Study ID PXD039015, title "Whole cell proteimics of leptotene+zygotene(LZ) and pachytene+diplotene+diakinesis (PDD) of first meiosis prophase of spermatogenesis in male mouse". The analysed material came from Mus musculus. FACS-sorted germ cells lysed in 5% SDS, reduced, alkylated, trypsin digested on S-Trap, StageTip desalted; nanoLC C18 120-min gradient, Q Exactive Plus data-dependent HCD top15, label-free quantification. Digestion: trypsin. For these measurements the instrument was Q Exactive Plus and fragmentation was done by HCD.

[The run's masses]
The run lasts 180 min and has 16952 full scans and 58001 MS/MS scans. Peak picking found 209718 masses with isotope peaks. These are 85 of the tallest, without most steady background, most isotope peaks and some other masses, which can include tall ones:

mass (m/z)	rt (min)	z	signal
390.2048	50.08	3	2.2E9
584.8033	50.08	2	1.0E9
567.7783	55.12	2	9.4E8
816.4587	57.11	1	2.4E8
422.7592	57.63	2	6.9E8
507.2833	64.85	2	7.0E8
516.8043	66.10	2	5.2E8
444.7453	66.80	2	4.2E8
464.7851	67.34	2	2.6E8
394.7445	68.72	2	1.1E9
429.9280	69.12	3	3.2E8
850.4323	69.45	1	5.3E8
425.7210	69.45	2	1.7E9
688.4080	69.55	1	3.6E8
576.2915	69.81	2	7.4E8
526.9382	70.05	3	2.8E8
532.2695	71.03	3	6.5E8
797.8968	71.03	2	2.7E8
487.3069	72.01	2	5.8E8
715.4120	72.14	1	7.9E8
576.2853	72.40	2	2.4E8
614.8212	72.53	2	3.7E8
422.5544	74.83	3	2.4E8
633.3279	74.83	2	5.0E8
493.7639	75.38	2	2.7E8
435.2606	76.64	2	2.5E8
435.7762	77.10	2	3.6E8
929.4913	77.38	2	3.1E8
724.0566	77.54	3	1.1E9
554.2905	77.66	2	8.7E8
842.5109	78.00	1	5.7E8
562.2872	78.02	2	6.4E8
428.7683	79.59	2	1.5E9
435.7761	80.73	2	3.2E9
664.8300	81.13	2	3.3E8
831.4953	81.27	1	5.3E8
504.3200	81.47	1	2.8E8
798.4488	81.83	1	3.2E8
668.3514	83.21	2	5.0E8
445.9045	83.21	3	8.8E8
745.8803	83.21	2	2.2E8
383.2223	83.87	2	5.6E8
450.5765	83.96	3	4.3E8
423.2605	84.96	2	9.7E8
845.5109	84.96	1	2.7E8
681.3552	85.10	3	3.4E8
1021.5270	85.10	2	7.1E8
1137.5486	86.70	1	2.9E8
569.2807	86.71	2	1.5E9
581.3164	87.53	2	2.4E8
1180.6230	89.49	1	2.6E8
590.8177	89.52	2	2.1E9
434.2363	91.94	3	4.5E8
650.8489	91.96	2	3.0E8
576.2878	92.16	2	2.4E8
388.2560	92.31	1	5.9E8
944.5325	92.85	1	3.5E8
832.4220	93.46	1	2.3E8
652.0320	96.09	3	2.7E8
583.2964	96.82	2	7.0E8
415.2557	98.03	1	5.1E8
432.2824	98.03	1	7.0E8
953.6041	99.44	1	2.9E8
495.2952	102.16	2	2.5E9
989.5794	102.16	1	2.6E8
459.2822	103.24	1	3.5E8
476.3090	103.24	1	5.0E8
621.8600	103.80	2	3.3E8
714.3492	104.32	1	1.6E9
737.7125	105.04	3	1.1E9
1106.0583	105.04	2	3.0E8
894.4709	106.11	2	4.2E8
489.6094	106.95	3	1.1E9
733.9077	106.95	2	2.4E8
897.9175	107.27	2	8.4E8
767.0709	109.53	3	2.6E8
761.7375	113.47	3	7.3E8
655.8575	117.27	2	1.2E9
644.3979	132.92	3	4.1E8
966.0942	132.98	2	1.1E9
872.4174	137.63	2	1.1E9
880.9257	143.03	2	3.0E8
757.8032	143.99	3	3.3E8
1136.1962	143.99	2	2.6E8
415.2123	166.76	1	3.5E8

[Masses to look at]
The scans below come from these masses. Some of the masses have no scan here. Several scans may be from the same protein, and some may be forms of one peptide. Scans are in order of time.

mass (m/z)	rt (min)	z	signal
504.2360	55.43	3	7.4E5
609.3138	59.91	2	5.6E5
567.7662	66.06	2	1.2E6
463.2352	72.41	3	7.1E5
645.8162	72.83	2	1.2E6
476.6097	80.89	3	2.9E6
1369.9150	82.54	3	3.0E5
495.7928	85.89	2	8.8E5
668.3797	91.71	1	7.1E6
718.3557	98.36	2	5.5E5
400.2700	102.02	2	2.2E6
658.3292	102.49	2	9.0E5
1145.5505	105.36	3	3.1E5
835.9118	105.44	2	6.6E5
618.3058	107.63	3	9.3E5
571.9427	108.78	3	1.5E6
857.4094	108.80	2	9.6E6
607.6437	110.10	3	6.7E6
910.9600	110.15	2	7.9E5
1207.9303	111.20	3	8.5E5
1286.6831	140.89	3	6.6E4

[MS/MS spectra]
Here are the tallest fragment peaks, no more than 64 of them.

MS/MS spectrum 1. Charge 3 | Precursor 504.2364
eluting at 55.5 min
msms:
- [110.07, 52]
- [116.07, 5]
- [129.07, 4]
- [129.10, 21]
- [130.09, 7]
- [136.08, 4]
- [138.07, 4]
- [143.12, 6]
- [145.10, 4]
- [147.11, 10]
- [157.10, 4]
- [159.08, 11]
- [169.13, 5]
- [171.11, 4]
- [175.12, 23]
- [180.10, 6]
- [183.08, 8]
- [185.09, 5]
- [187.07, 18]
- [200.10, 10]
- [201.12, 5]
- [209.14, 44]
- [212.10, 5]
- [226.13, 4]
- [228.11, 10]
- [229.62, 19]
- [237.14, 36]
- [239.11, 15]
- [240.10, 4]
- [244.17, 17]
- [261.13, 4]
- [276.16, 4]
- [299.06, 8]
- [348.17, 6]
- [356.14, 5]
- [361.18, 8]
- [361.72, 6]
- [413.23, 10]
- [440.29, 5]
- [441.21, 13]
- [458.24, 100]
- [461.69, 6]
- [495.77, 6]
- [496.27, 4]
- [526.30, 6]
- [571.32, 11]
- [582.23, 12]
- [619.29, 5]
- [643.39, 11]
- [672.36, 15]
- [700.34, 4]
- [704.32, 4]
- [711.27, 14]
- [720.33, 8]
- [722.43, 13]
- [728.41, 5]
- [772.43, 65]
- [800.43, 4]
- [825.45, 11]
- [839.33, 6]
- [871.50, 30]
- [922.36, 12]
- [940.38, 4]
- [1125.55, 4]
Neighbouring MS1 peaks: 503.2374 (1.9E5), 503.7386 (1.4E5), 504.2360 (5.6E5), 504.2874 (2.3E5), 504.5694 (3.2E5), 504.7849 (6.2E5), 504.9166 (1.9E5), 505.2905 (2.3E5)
Ion assignments:
H immonium	110.07
y1	175.12
y4^2	229.62
b2	239.11
b6^2	356.14
y3	361.18
y4-NH3	441.21
y4	458.24
b8-H2O^2	461.69
y5	571.32
b5	582.23
y6	672.36
b6	711.27
y7	800.43
b7	839.33
b8-H2O	922.36
b8	940.38
Leading candidate: THNNDEQTLPGER [0.99]
Source protein: Condensin-2 complex subunit D3 (Ncapd3, Q6ZQK0)

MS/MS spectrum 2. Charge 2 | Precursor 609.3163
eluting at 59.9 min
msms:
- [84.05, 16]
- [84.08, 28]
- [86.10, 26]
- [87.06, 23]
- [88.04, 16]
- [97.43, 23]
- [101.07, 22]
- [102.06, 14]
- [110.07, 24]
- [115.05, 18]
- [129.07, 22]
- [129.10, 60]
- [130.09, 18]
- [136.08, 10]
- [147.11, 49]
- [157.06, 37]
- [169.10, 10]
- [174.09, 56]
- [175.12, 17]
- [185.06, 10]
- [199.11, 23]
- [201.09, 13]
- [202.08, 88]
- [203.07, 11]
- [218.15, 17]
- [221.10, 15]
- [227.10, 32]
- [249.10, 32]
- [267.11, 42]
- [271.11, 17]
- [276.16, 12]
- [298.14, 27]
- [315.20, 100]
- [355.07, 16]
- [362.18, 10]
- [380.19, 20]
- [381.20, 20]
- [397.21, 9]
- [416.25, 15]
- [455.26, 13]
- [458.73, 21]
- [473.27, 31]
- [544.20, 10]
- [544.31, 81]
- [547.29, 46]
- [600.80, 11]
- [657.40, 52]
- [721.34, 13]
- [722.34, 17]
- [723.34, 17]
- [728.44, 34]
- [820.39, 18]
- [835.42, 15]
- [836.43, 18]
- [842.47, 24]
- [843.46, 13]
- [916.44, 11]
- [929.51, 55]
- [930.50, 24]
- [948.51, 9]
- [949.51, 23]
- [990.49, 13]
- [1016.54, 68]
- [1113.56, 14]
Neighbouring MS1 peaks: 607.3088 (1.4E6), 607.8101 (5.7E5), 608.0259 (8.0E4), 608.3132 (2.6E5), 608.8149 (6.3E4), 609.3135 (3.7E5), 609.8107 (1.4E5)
Ion assignments:
K-NH3 immonium	84.08
L/I immonium	86.10
a1	87.06
int AG-CO	101.07
int AG	129.07
y1-H2O	129.10
y1-NH3	130.09
y1	147.11
int PA	169.10
a2	174.09
b2-NH3	185.06
int TP	199.11
b2	202.08
y2	218.15
b3-H2O	271.11
y3	315.20
y4	416.25
y5-H2O	455.26
y5	473.27
b6-NH3	544.20
y6	544.31
parent-NH3^2	600.80
y7	657.40
y8	728.44
y9	842.47
y10	929.51
y11	1016.54
Leading candidate: NSSSNALAGTPAK [0.90]
Source protein: RAD51-associated protein 1 (Rad51ap1, Q8C551)

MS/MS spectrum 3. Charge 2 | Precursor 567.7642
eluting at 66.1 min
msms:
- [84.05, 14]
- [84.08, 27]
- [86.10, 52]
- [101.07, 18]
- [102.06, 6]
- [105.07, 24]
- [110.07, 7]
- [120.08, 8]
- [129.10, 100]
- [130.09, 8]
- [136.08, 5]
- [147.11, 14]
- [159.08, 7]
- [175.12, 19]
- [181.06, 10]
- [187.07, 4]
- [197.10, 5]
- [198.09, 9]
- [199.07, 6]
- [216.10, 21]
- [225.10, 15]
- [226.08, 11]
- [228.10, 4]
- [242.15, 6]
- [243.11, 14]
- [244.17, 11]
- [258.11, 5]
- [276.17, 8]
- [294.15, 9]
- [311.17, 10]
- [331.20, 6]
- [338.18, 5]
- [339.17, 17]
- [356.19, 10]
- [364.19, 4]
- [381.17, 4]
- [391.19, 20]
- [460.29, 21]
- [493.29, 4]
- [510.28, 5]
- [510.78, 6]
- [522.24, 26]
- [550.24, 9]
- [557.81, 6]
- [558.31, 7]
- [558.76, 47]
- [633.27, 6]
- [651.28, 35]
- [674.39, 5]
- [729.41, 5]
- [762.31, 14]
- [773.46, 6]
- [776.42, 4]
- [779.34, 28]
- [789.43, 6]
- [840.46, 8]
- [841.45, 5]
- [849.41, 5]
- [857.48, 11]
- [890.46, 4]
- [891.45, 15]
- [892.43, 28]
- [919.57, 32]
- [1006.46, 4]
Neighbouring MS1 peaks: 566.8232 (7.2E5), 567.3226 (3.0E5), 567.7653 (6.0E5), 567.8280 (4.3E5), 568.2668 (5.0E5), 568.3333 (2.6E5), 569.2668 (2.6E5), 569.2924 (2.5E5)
Ion assignments:
E-H2O immonium	84.05
L/I immonium	86.10
a1	101.07
E immonium	102.06
y1	175.12
b2-H2O	225.10
b2-NH3	226.08
int LQ	242.15
b2	243.11
int QE	258.11
b3-H2O	338.18
b3-NH3	339.17
b3	356.19
y6-H2O^2	381.17
y3	391.19
y4	522.24
parent-H2O^2	558.76
y5-H2O	633.27
y5	651.28
y6-NH3	762.31
y6	779.34
y7	892.43
y8	1006.46
Leading candidate: QNLQEMSER [0.99]
Source protein: BC022960 protein (Gm15246, Q8R1X0)

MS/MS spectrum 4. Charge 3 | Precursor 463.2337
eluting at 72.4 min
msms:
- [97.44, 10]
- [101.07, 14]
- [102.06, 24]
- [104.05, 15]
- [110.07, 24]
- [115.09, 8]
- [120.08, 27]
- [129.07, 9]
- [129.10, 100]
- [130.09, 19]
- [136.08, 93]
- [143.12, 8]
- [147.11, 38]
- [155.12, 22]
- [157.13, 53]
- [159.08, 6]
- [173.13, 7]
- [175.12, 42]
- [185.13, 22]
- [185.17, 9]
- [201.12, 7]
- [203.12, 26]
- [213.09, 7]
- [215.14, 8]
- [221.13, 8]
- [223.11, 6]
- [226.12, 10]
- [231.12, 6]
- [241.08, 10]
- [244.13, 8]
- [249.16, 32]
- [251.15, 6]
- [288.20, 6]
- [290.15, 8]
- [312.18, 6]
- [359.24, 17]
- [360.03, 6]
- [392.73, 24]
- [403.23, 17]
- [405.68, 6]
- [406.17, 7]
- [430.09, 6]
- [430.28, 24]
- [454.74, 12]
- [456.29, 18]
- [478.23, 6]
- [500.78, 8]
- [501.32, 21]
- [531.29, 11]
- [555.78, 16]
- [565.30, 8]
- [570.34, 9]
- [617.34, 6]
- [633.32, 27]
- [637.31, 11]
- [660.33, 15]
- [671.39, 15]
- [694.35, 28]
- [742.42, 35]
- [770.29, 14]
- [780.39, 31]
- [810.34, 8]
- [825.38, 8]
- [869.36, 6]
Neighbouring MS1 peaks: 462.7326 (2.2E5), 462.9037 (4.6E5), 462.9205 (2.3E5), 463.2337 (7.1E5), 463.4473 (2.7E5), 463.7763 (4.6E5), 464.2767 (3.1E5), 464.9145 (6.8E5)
Ion assignments:
a1	102.06
y1	175.12
b2-H2O	241.08
y2	288.20
y3	359.24
y4	430.28
y9^2	500.78
y5	501.32
y10^2	565.30
parent^2	694.35
b6-H2O	770.29
b7-H2O	869.36
Leading candidate: EEEDREVAAAIR [0.99]
Source protein: E3 ubiquitin-protein ligase ZNF598 (Znf598, Q80YR4)
Probably mixed in: ALATNPALR (2+, m/z 463.78): b2 185.13, y4 456.29, y5 570.34, y6 671.39, y7 742.42

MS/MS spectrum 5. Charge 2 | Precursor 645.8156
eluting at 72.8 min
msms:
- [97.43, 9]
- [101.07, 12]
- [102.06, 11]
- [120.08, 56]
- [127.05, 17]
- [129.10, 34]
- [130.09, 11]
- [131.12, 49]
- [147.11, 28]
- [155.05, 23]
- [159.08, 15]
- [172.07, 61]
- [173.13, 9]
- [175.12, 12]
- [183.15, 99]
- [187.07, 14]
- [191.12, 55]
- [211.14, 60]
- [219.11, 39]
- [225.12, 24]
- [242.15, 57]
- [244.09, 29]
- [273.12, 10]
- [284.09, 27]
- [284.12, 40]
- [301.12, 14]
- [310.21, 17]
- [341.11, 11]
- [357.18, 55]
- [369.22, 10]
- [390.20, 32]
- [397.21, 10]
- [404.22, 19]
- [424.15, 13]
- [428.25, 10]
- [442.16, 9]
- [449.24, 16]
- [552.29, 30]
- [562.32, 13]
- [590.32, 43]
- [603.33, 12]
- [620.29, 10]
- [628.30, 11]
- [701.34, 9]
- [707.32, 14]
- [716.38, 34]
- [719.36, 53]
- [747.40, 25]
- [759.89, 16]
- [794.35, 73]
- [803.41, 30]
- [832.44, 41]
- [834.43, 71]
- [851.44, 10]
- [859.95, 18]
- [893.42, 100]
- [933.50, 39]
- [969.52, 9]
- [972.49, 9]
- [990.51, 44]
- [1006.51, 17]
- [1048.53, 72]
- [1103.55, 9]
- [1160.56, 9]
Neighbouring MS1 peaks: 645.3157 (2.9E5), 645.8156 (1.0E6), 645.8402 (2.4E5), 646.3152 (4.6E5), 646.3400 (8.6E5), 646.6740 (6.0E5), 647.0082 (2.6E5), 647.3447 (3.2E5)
Ion assignments:
E immonium	102.06
y1-H2O	129.10
y1-NH3	130.09
y1	147.11
b2-NH3	155.05
b2	172.07
a3	273.12
b3-NH3	284.09
b3	301.12
b4-NH3	341.11
int INE	357.18
y3	390.20
b5-NH3	442.16
y5	590.32
y6-H2O	701.34
y6	719.36
y7	832.44
y8	933.50
y9-H2O	972.49
y9	990.51
Leading candidate: GNEGTLESINEK [0.99]
Source protein: DNA/RNA-binding protein KIN17 (Kin, Q8K339)

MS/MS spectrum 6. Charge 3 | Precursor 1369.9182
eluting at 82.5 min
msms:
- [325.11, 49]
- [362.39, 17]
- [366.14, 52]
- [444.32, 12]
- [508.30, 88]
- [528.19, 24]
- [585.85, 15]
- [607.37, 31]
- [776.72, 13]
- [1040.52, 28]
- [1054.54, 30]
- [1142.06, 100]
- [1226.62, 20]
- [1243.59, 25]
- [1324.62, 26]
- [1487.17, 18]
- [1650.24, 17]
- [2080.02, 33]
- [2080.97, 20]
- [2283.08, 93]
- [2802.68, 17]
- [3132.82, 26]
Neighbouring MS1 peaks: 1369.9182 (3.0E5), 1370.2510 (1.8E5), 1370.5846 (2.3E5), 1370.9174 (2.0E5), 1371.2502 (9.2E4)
Ion assignments: no assignments
Leading candidate: unassigned

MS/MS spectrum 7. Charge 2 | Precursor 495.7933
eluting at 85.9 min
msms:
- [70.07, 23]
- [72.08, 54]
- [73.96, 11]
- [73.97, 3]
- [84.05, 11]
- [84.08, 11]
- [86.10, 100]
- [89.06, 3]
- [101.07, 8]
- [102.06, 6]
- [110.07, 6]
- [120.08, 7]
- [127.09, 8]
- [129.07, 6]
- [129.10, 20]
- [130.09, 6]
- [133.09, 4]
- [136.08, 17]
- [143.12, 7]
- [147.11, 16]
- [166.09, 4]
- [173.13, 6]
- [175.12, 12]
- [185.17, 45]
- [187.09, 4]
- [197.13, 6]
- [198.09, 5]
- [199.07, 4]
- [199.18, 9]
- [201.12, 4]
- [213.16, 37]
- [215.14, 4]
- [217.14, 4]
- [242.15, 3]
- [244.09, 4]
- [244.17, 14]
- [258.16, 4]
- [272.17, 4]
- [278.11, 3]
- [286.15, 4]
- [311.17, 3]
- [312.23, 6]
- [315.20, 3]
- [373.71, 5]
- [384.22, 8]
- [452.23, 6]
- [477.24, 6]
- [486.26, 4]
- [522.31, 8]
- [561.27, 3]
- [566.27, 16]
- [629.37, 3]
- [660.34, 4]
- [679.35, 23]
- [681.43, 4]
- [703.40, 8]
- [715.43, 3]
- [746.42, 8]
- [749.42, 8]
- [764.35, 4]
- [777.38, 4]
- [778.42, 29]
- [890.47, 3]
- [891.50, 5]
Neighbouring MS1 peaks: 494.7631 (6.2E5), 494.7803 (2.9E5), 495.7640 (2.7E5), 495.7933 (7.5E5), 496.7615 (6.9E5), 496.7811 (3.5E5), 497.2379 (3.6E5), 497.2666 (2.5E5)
Ion assignments:
V immonium	72.08
L/I immonium	86.10
Y immonium	136.08
y1	175.12
a2	185.17
b2	213.16
int GGY	278.11
b3	312.23
int VLNG	384.22
y4	452.23
y5	566.27
y6	679.35
y7	778.42
y8	891.50
Leading candidate: VLVLNGGYR [0.99]
Source protein: DNA/RNA-binding protein KIN17 (Kin, Q8K339)

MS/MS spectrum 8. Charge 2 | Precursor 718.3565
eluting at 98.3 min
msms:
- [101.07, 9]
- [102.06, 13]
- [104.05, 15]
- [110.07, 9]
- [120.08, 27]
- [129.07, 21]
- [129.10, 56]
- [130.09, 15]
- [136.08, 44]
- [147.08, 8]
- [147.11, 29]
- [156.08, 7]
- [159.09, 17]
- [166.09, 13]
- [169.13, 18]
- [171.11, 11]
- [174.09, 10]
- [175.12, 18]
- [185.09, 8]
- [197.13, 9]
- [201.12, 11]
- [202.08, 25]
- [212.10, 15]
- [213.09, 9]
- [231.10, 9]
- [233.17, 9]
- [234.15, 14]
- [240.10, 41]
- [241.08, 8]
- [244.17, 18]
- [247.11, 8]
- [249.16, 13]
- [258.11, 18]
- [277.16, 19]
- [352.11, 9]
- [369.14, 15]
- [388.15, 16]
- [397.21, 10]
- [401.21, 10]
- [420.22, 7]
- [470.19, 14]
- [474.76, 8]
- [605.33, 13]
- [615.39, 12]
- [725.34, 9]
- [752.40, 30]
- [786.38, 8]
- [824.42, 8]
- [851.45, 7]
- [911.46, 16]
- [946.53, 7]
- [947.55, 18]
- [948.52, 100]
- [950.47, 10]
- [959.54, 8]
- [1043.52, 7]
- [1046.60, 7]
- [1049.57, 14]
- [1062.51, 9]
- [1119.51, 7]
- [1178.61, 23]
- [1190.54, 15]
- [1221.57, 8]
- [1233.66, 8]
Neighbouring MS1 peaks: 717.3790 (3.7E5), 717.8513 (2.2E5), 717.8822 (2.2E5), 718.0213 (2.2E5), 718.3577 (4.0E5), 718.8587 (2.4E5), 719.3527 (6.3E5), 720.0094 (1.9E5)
Ion assignments:
Q immonium	101.07
a1	102.06
F immonium	120.08
y1	175.12
b2-H2O	240.10
b2-NH3	241.08
b2	258.11
b3-H2O	369.14
b4-H2O	470.19
y8^2	474.76
y5	605.33
y6	752.40
y8	948.52
y9	1049.57
y10	1178.61
Leading candidate: EQETPVFTELSR [0.99]
Source protein: DNA/RNA-binding protein KIN17 (Kin, Q8K339)

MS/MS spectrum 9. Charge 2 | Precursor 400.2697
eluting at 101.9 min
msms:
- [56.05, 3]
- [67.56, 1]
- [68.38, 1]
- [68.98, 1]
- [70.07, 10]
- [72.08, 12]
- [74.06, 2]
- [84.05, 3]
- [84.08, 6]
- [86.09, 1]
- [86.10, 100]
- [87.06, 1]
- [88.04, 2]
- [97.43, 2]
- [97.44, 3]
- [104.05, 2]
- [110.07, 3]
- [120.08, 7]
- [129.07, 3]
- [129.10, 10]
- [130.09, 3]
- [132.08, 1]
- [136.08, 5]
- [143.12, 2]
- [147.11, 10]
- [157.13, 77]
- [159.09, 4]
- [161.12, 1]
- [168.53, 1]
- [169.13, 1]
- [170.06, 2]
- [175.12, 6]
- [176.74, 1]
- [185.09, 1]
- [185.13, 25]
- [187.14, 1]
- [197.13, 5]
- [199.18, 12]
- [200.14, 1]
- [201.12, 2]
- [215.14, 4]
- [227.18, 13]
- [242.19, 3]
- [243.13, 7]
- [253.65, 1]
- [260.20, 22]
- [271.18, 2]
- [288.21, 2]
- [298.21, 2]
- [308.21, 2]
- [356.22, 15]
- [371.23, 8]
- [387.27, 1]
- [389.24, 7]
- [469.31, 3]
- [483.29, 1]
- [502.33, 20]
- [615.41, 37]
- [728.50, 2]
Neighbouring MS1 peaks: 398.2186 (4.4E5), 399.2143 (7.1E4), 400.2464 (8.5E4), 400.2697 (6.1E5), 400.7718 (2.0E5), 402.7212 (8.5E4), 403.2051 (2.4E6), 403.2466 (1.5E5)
Ion assignments:
E-H2O immonium	84.05
K-NH3 immonium	84.08
L/I immonium	86.10
y1-H2O	129.10
y1-NH3	130.09
y1	147.11
a2	157.13
b2	185.13
int LL-CO	199.18
int LE-CO	215.14
int LL	227.18
y2-H2O	242.19
int LE	243.13
y2	260.20
b3	298.21
y5^2	308.21
int LLE	356.22
y3-H2O	371.23
y3	389.24
int LLLE	469.31
y4	502.33
y5	615.41
y6	728.50
Leading candidate: ALLLELK [0.99]
Source protein: Ubiquitin-conjugating enzyme E2 R1 (Cdc34, Q8CFI2)

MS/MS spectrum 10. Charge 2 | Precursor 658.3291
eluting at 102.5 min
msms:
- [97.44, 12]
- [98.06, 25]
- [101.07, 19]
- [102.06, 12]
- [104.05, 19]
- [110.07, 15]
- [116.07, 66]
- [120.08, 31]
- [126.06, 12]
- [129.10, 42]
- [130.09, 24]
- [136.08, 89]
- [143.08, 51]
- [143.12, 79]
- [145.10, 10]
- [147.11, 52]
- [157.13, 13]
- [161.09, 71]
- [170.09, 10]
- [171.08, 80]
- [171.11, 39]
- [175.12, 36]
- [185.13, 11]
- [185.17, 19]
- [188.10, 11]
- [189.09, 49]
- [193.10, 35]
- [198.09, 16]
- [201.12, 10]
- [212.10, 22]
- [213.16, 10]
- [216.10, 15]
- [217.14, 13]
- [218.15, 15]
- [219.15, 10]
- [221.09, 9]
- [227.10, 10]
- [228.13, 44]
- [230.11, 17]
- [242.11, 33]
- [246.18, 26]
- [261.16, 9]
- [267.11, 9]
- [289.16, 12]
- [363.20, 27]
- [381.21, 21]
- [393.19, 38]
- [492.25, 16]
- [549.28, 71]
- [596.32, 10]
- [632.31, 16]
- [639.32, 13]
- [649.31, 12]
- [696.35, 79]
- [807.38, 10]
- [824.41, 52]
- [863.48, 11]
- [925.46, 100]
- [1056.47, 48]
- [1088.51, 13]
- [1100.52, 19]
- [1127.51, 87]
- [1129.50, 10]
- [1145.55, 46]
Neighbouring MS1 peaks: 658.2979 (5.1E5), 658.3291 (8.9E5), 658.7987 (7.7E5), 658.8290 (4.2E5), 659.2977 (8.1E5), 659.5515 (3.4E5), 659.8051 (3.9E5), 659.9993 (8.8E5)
Ion assignments:
Q immonium	101.07
M immonium	104.05
F immonium	120.08
Y immonium	136.08
a2	143.12
b2	171.11
y1	175.12
int GY-CO	193.10
int TQ-H2O	212.10
int GY	221.09
b3	228.13
int TQ	230.11
y3	393.19
b5	492.25
y5	549.28
y6	696.35
y7	824.41
y8	925.46
y9	1088.51
y10	1145.55
Leading candidate: GLGYTQFGVSMR [0.99]
Source protein: DNA-directed RNA polymerase I subunit RPA2 (Polr1b, P70700)

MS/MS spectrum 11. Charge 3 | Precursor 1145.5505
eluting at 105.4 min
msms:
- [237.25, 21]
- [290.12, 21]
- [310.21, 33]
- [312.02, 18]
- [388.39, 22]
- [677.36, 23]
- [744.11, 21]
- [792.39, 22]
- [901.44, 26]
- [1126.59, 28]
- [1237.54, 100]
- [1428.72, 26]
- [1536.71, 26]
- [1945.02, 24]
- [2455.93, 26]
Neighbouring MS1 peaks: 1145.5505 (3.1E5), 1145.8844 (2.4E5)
Ion assignments:
b3	290.12
int PLV	310.21
y6	677.36
y7	792.39
y11	1237.54
Leading candidate: SMAPLVIDQTEGPKSNTENAIAMNEDSQLSSR at M+1 [0.50]
Source protein: BC022960 protein (Gm15246, Q8R1X0), if the peptide is right

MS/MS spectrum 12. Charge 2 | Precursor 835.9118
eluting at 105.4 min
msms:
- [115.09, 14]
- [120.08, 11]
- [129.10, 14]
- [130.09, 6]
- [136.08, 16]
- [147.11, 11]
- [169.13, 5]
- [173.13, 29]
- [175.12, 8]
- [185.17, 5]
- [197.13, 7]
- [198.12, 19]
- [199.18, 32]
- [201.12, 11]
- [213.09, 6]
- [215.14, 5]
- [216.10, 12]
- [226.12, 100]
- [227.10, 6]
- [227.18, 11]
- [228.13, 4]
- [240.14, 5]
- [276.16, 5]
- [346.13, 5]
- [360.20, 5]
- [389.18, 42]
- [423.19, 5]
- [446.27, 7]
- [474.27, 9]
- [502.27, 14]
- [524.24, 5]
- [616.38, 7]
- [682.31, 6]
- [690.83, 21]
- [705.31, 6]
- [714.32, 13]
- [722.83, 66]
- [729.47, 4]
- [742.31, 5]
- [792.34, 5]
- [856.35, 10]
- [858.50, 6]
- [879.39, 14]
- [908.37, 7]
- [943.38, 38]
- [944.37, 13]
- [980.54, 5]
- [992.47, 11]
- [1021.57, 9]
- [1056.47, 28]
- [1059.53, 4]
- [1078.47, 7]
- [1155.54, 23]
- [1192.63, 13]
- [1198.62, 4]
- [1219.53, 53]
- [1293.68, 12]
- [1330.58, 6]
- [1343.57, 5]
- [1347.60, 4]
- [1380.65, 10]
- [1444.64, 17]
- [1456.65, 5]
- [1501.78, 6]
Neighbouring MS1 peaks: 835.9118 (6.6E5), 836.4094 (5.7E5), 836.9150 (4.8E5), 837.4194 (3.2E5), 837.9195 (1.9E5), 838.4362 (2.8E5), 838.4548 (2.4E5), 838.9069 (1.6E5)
Ion assignments:
y1-H2O	129.10
y1-NH3	130.09
Y immonium	136.08
y1	147.11
a2	199.18
b2	227.18
y2	276.16
int PQY	389.18
y3	423.19
int LPQY	502.27
y4	524.24
y11-CH4SO^2	690.83
y11-NH3^2	714.32
y11^2	722.83
y5	742.31
y6	856.35
y7-CH4SO	879.39
y7	943.38
y8-CH4SO	992.47
y8	1056.47
y9-CH4SO	1155.54
y9	1219.53
y10	1347.60
y11-CH4SO	1380.65
y11	1444.64
Leading candidate: ILPQYLSNW[Dioxidation]TM[Oxidation]EK [0.90]
Source protein: Apoptosis-inducing factor 1, mitochondrial (Aifm1, Q9Z0X1)

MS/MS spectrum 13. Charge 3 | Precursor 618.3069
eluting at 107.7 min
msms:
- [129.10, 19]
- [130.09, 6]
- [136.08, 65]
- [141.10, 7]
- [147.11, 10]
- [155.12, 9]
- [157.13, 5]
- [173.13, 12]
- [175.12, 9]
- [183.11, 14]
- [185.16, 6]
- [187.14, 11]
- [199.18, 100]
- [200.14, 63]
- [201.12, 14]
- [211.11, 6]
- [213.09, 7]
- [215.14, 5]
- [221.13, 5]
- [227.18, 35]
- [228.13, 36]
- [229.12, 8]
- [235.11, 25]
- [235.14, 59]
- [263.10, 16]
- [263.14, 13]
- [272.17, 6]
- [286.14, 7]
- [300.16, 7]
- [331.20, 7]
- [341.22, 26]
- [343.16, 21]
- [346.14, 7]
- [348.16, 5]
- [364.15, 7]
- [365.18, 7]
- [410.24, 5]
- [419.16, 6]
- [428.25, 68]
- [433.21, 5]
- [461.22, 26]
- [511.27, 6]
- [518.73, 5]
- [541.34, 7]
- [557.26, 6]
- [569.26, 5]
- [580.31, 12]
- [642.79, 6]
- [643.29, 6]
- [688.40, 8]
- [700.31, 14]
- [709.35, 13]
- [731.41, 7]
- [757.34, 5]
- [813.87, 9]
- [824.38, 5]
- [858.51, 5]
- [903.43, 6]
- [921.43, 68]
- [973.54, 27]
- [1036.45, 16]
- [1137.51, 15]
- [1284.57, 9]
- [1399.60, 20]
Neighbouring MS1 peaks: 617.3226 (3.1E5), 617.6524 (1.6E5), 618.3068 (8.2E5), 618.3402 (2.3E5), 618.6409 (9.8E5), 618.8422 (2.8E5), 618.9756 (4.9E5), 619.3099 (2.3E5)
Ion assignments:
y1-H2O	129.10
y1-NH3	130.09
y1	147.11
a2	199.18
b2	227.18
b3	341.22
int NID	343.16
int DFT-H2O	346.14
y2-NH3	348.16
int DFT	364.15
y2	365.18
y7^2	461.22
y8^2	518.73
int PDESK	557.26
y9^2	569.26
y4	580.31
y10^2	642.79
y10^2 M+1	643.29
y11^2	700.31
y5	709.35
y13^2	813.87
y6	824.38
y7-H2O	903.43
y7	921.43
y8	1036.45
y9	1137.51
y10	1284.57
y11	1399.60
Leading candidate: LINIDFTDPDESKW[Dioxidation]K [0.90]
Source protein: Prolyl endopeptidase (Prep, Q9QUR6)

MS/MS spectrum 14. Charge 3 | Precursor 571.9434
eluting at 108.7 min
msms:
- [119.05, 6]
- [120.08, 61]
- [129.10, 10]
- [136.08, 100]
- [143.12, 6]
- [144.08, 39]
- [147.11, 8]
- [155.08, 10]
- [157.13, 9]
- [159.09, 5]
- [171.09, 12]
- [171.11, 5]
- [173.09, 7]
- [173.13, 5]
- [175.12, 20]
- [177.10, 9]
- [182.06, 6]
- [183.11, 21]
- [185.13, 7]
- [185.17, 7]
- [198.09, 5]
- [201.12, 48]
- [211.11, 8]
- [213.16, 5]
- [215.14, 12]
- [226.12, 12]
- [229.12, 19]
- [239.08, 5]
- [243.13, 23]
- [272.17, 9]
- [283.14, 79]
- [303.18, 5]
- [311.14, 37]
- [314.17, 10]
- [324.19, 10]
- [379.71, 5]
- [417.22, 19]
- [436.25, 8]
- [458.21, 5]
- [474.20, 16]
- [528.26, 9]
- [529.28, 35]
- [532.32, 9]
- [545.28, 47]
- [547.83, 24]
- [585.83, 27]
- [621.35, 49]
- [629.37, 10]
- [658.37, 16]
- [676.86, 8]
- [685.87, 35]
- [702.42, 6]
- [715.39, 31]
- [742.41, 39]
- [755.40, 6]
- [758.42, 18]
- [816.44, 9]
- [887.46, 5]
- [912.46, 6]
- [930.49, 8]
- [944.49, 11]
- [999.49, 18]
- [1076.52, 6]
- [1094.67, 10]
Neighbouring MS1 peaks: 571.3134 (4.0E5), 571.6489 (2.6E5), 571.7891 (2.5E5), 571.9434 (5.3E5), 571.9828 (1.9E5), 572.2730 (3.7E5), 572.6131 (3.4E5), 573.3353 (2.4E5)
Ion assignments:
F immonium	120.08
Y immonium	136.08
int GL-CO	143.12
int GL	171.11
y1	175.12
a2	283.14
y2	303.18
b2	311.14
y3	417.22
int FYF	458.21
b3	474.20
y4-NH3	528.26
y4	545.28
y5	658.37
y6	715.39
y7	816.44
y8-H2O	912.46
y9-NH3	1076.52
Leading candidate: YFYFYNTGLQNQR [0.99]
Source protein: Prolyl endopeptidase (Prep, Q9QUR6)

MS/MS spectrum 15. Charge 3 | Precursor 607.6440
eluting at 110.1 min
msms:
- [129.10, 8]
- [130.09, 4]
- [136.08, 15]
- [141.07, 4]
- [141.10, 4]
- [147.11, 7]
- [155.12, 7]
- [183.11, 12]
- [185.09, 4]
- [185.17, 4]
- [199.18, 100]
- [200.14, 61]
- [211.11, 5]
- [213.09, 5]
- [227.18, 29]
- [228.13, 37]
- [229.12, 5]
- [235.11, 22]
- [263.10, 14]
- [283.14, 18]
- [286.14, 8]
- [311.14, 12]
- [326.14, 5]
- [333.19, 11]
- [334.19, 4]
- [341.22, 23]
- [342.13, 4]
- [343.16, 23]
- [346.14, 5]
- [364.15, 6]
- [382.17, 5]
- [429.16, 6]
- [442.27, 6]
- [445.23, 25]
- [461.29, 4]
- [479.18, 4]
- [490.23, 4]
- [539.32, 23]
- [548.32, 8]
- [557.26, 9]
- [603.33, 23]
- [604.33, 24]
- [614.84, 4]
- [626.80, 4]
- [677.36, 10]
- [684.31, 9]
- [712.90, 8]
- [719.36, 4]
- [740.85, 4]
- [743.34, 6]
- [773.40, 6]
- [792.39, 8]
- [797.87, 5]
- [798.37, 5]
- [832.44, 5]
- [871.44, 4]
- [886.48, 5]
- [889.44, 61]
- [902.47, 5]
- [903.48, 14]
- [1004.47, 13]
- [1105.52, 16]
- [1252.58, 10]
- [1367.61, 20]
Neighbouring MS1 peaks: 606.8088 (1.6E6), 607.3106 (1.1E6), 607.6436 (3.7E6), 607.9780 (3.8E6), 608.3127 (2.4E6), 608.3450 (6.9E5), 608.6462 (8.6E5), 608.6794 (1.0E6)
Against scan 13, this peptide measures about 31.99 Da lighter. Recurring here: that scan's b2, b3 and y1. Shifted by that mass: that scan's y2 to 333.19, y4 to 548.32, y5 to 677.36, y6 to 792.39, y7 to 889.44.
Ion assignments:
y1-H2O	129.10
y1-NH3	130.09
y1	147.11
int DP-CO	185.09
a2	199.18
int IN-CO	200.14
int DP	213.09
b2	227.18
int IN	228.13
int ID	229.12
int DF-CO	235.11
int DF	263.10
y2	333.19
b3	341.22
int PDE	342.13
int NID	343.16
int DFT-H2O	346.14
int DFT	364.15
int TDPD	429.16
y7^2	445.23
y3	461.29
int DFTD	479.18
int NIDF	490.23
y4	548.32
int PDESK	557.26
y10^2	626.80
y5	677.36
y11^2	684.31
y12^2	740.85
int PDESKW	743.34
y6	792.39
y13^2	797.87
y13^2 M+1	798.37
y7-H2O	871.44
y7	889.44
y8	1004.47
y9	1105.52
y10	1252.58
y11	1367.61
Leading candidate: LINIDFTDPDESKWK [0.99]
Source protein: Prolyl endopeptidase (Prep, Q9QUR6)

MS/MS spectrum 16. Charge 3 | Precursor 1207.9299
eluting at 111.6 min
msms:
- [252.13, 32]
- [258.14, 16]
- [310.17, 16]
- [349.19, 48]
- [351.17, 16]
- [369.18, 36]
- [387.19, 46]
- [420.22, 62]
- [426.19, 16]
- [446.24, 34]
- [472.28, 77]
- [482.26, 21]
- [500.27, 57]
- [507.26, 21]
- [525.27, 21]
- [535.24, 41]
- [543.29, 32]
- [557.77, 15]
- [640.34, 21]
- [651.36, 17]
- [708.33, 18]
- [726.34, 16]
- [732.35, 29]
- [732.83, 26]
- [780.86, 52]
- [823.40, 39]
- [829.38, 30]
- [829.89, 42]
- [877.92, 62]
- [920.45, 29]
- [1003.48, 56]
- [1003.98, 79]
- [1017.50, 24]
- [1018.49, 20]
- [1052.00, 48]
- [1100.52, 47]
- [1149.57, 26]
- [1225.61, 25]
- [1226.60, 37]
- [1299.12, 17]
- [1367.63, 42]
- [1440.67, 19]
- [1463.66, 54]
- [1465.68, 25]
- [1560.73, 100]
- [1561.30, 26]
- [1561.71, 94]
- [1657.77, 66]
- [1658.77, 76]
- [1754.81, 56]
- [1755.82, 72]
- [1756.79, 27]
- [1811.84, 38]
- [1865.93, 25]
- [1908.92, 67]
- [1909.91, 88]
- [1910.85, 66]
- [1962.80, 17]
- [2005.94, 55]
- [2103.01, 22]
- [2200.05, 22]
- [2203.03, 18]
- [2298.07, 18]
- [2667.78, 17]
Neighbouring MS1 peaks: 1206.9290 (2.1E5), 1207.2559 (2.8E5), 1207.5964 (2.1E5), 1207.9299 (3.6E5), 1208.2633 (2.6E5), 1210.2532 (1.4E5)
Ion assignments: no assignments
Leading candidate: not identified

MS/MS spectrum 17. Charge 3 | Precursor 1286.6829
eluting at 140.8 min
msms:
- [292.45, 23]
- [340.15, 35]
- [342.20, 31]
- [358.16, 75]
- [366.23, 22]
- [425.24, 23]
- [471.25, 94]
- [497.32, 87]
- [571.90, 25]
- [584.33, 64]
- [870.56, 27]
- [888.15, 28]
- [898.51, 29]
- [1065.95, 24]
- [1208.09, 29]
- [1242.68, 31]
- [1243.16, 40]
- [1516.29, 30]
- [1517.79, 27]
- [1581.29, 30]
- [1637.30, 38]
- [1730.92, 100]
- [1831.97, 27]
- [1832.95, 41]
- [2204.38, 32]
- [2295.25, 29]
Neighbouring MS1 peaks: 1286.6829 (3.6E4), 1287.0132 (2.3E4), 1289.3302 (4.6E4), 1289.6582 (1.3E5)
Ion assignments:
b3-H2O	340.15
int LDI	342.20
b3	358.16
b4	471.25
y4	497.32
b5	584.33
y8	898.51
y22^2	1242.68
y27^2	1516.29
y15	1730.92
y16	1831.97
b33-NH3^2	1832.95
Leading candidate: ELDILLQDTTTEPLSLLETPQETTLYTNSVPKPR at M+2 [0.90]
Source protein: Charged multivesicular body protein 7 (Chmp7, Q8R1T1)

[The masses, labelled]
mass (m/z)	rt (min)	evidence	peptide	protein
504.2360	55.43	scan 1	THNNDEQTLPGER	Ncapd3
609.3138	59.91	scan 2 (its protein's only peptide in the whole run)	NSSSNALAGTPAK	Rad51ap1 (rests on one peptide)
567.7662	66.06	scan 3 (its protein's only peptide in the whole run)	QNLQEMSER	BC022960 protein (Q8R1X0) (rests on one peptide)
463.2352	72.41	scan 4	EEEDREVAAAIR	Znf598
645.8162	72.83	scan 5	GNEGTLESINEK	Kin
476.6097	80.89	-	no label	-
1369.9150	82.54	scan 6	no label	-
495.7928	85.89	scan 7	VLVLNGGYR	Kin
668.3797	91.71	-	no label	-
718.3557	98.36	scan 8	EQETPVFTELSR	Kin
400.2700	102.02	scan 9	ALLLELK	Cdc34
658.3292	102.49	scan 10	GLGYTQFGVSMR	Polr1b
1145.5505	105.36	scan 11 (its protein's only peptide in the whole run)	SMAPLVIDQTEGPKSNTENAIAMNEDSQLSSR at M+1 (uncertain)	BC022960 protein (Q8R1X0), if the peptide is right (rests on one peptide)
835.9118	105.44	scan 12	ILPQYLSNW[Dioxidation]TM[Oxidation]EK	Aifm1
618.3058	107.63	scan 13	LINIDFTDPDESKW[Dioxidation]K	Prep
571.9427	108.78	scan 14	YFYFYNTGLQNQR	Prep
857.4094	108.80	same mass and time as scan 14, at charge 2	YFYFYNTGLQNQR	Prep
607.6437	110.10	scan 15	LINIDFTDPDESKWK	Prep
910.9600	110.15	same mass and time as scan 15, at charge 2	LINIDFTDPDESKWK	Prep
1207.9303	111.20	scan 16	no label	-
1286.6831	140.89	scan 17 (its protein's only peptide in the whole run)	ELDILLQDTTTEPLSLLETPQETTLYTNSVPKPR at M+2	Chmp7 (rests on one peptide)

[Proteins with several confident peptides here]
- Scans 5, 7 and 8: 3 peptides of DNA/RNA-binding protein KIN17 (Kin, Q8K339). These scans cover residues 185-196 and 341-361 of its 391 residues.
- Scans 13, 14 and 15: 2 peptides of Prolyl endopeptidase (Prep, Q9QUR6). These scans cover residues 86-98 and 313-327 of its 710 residues.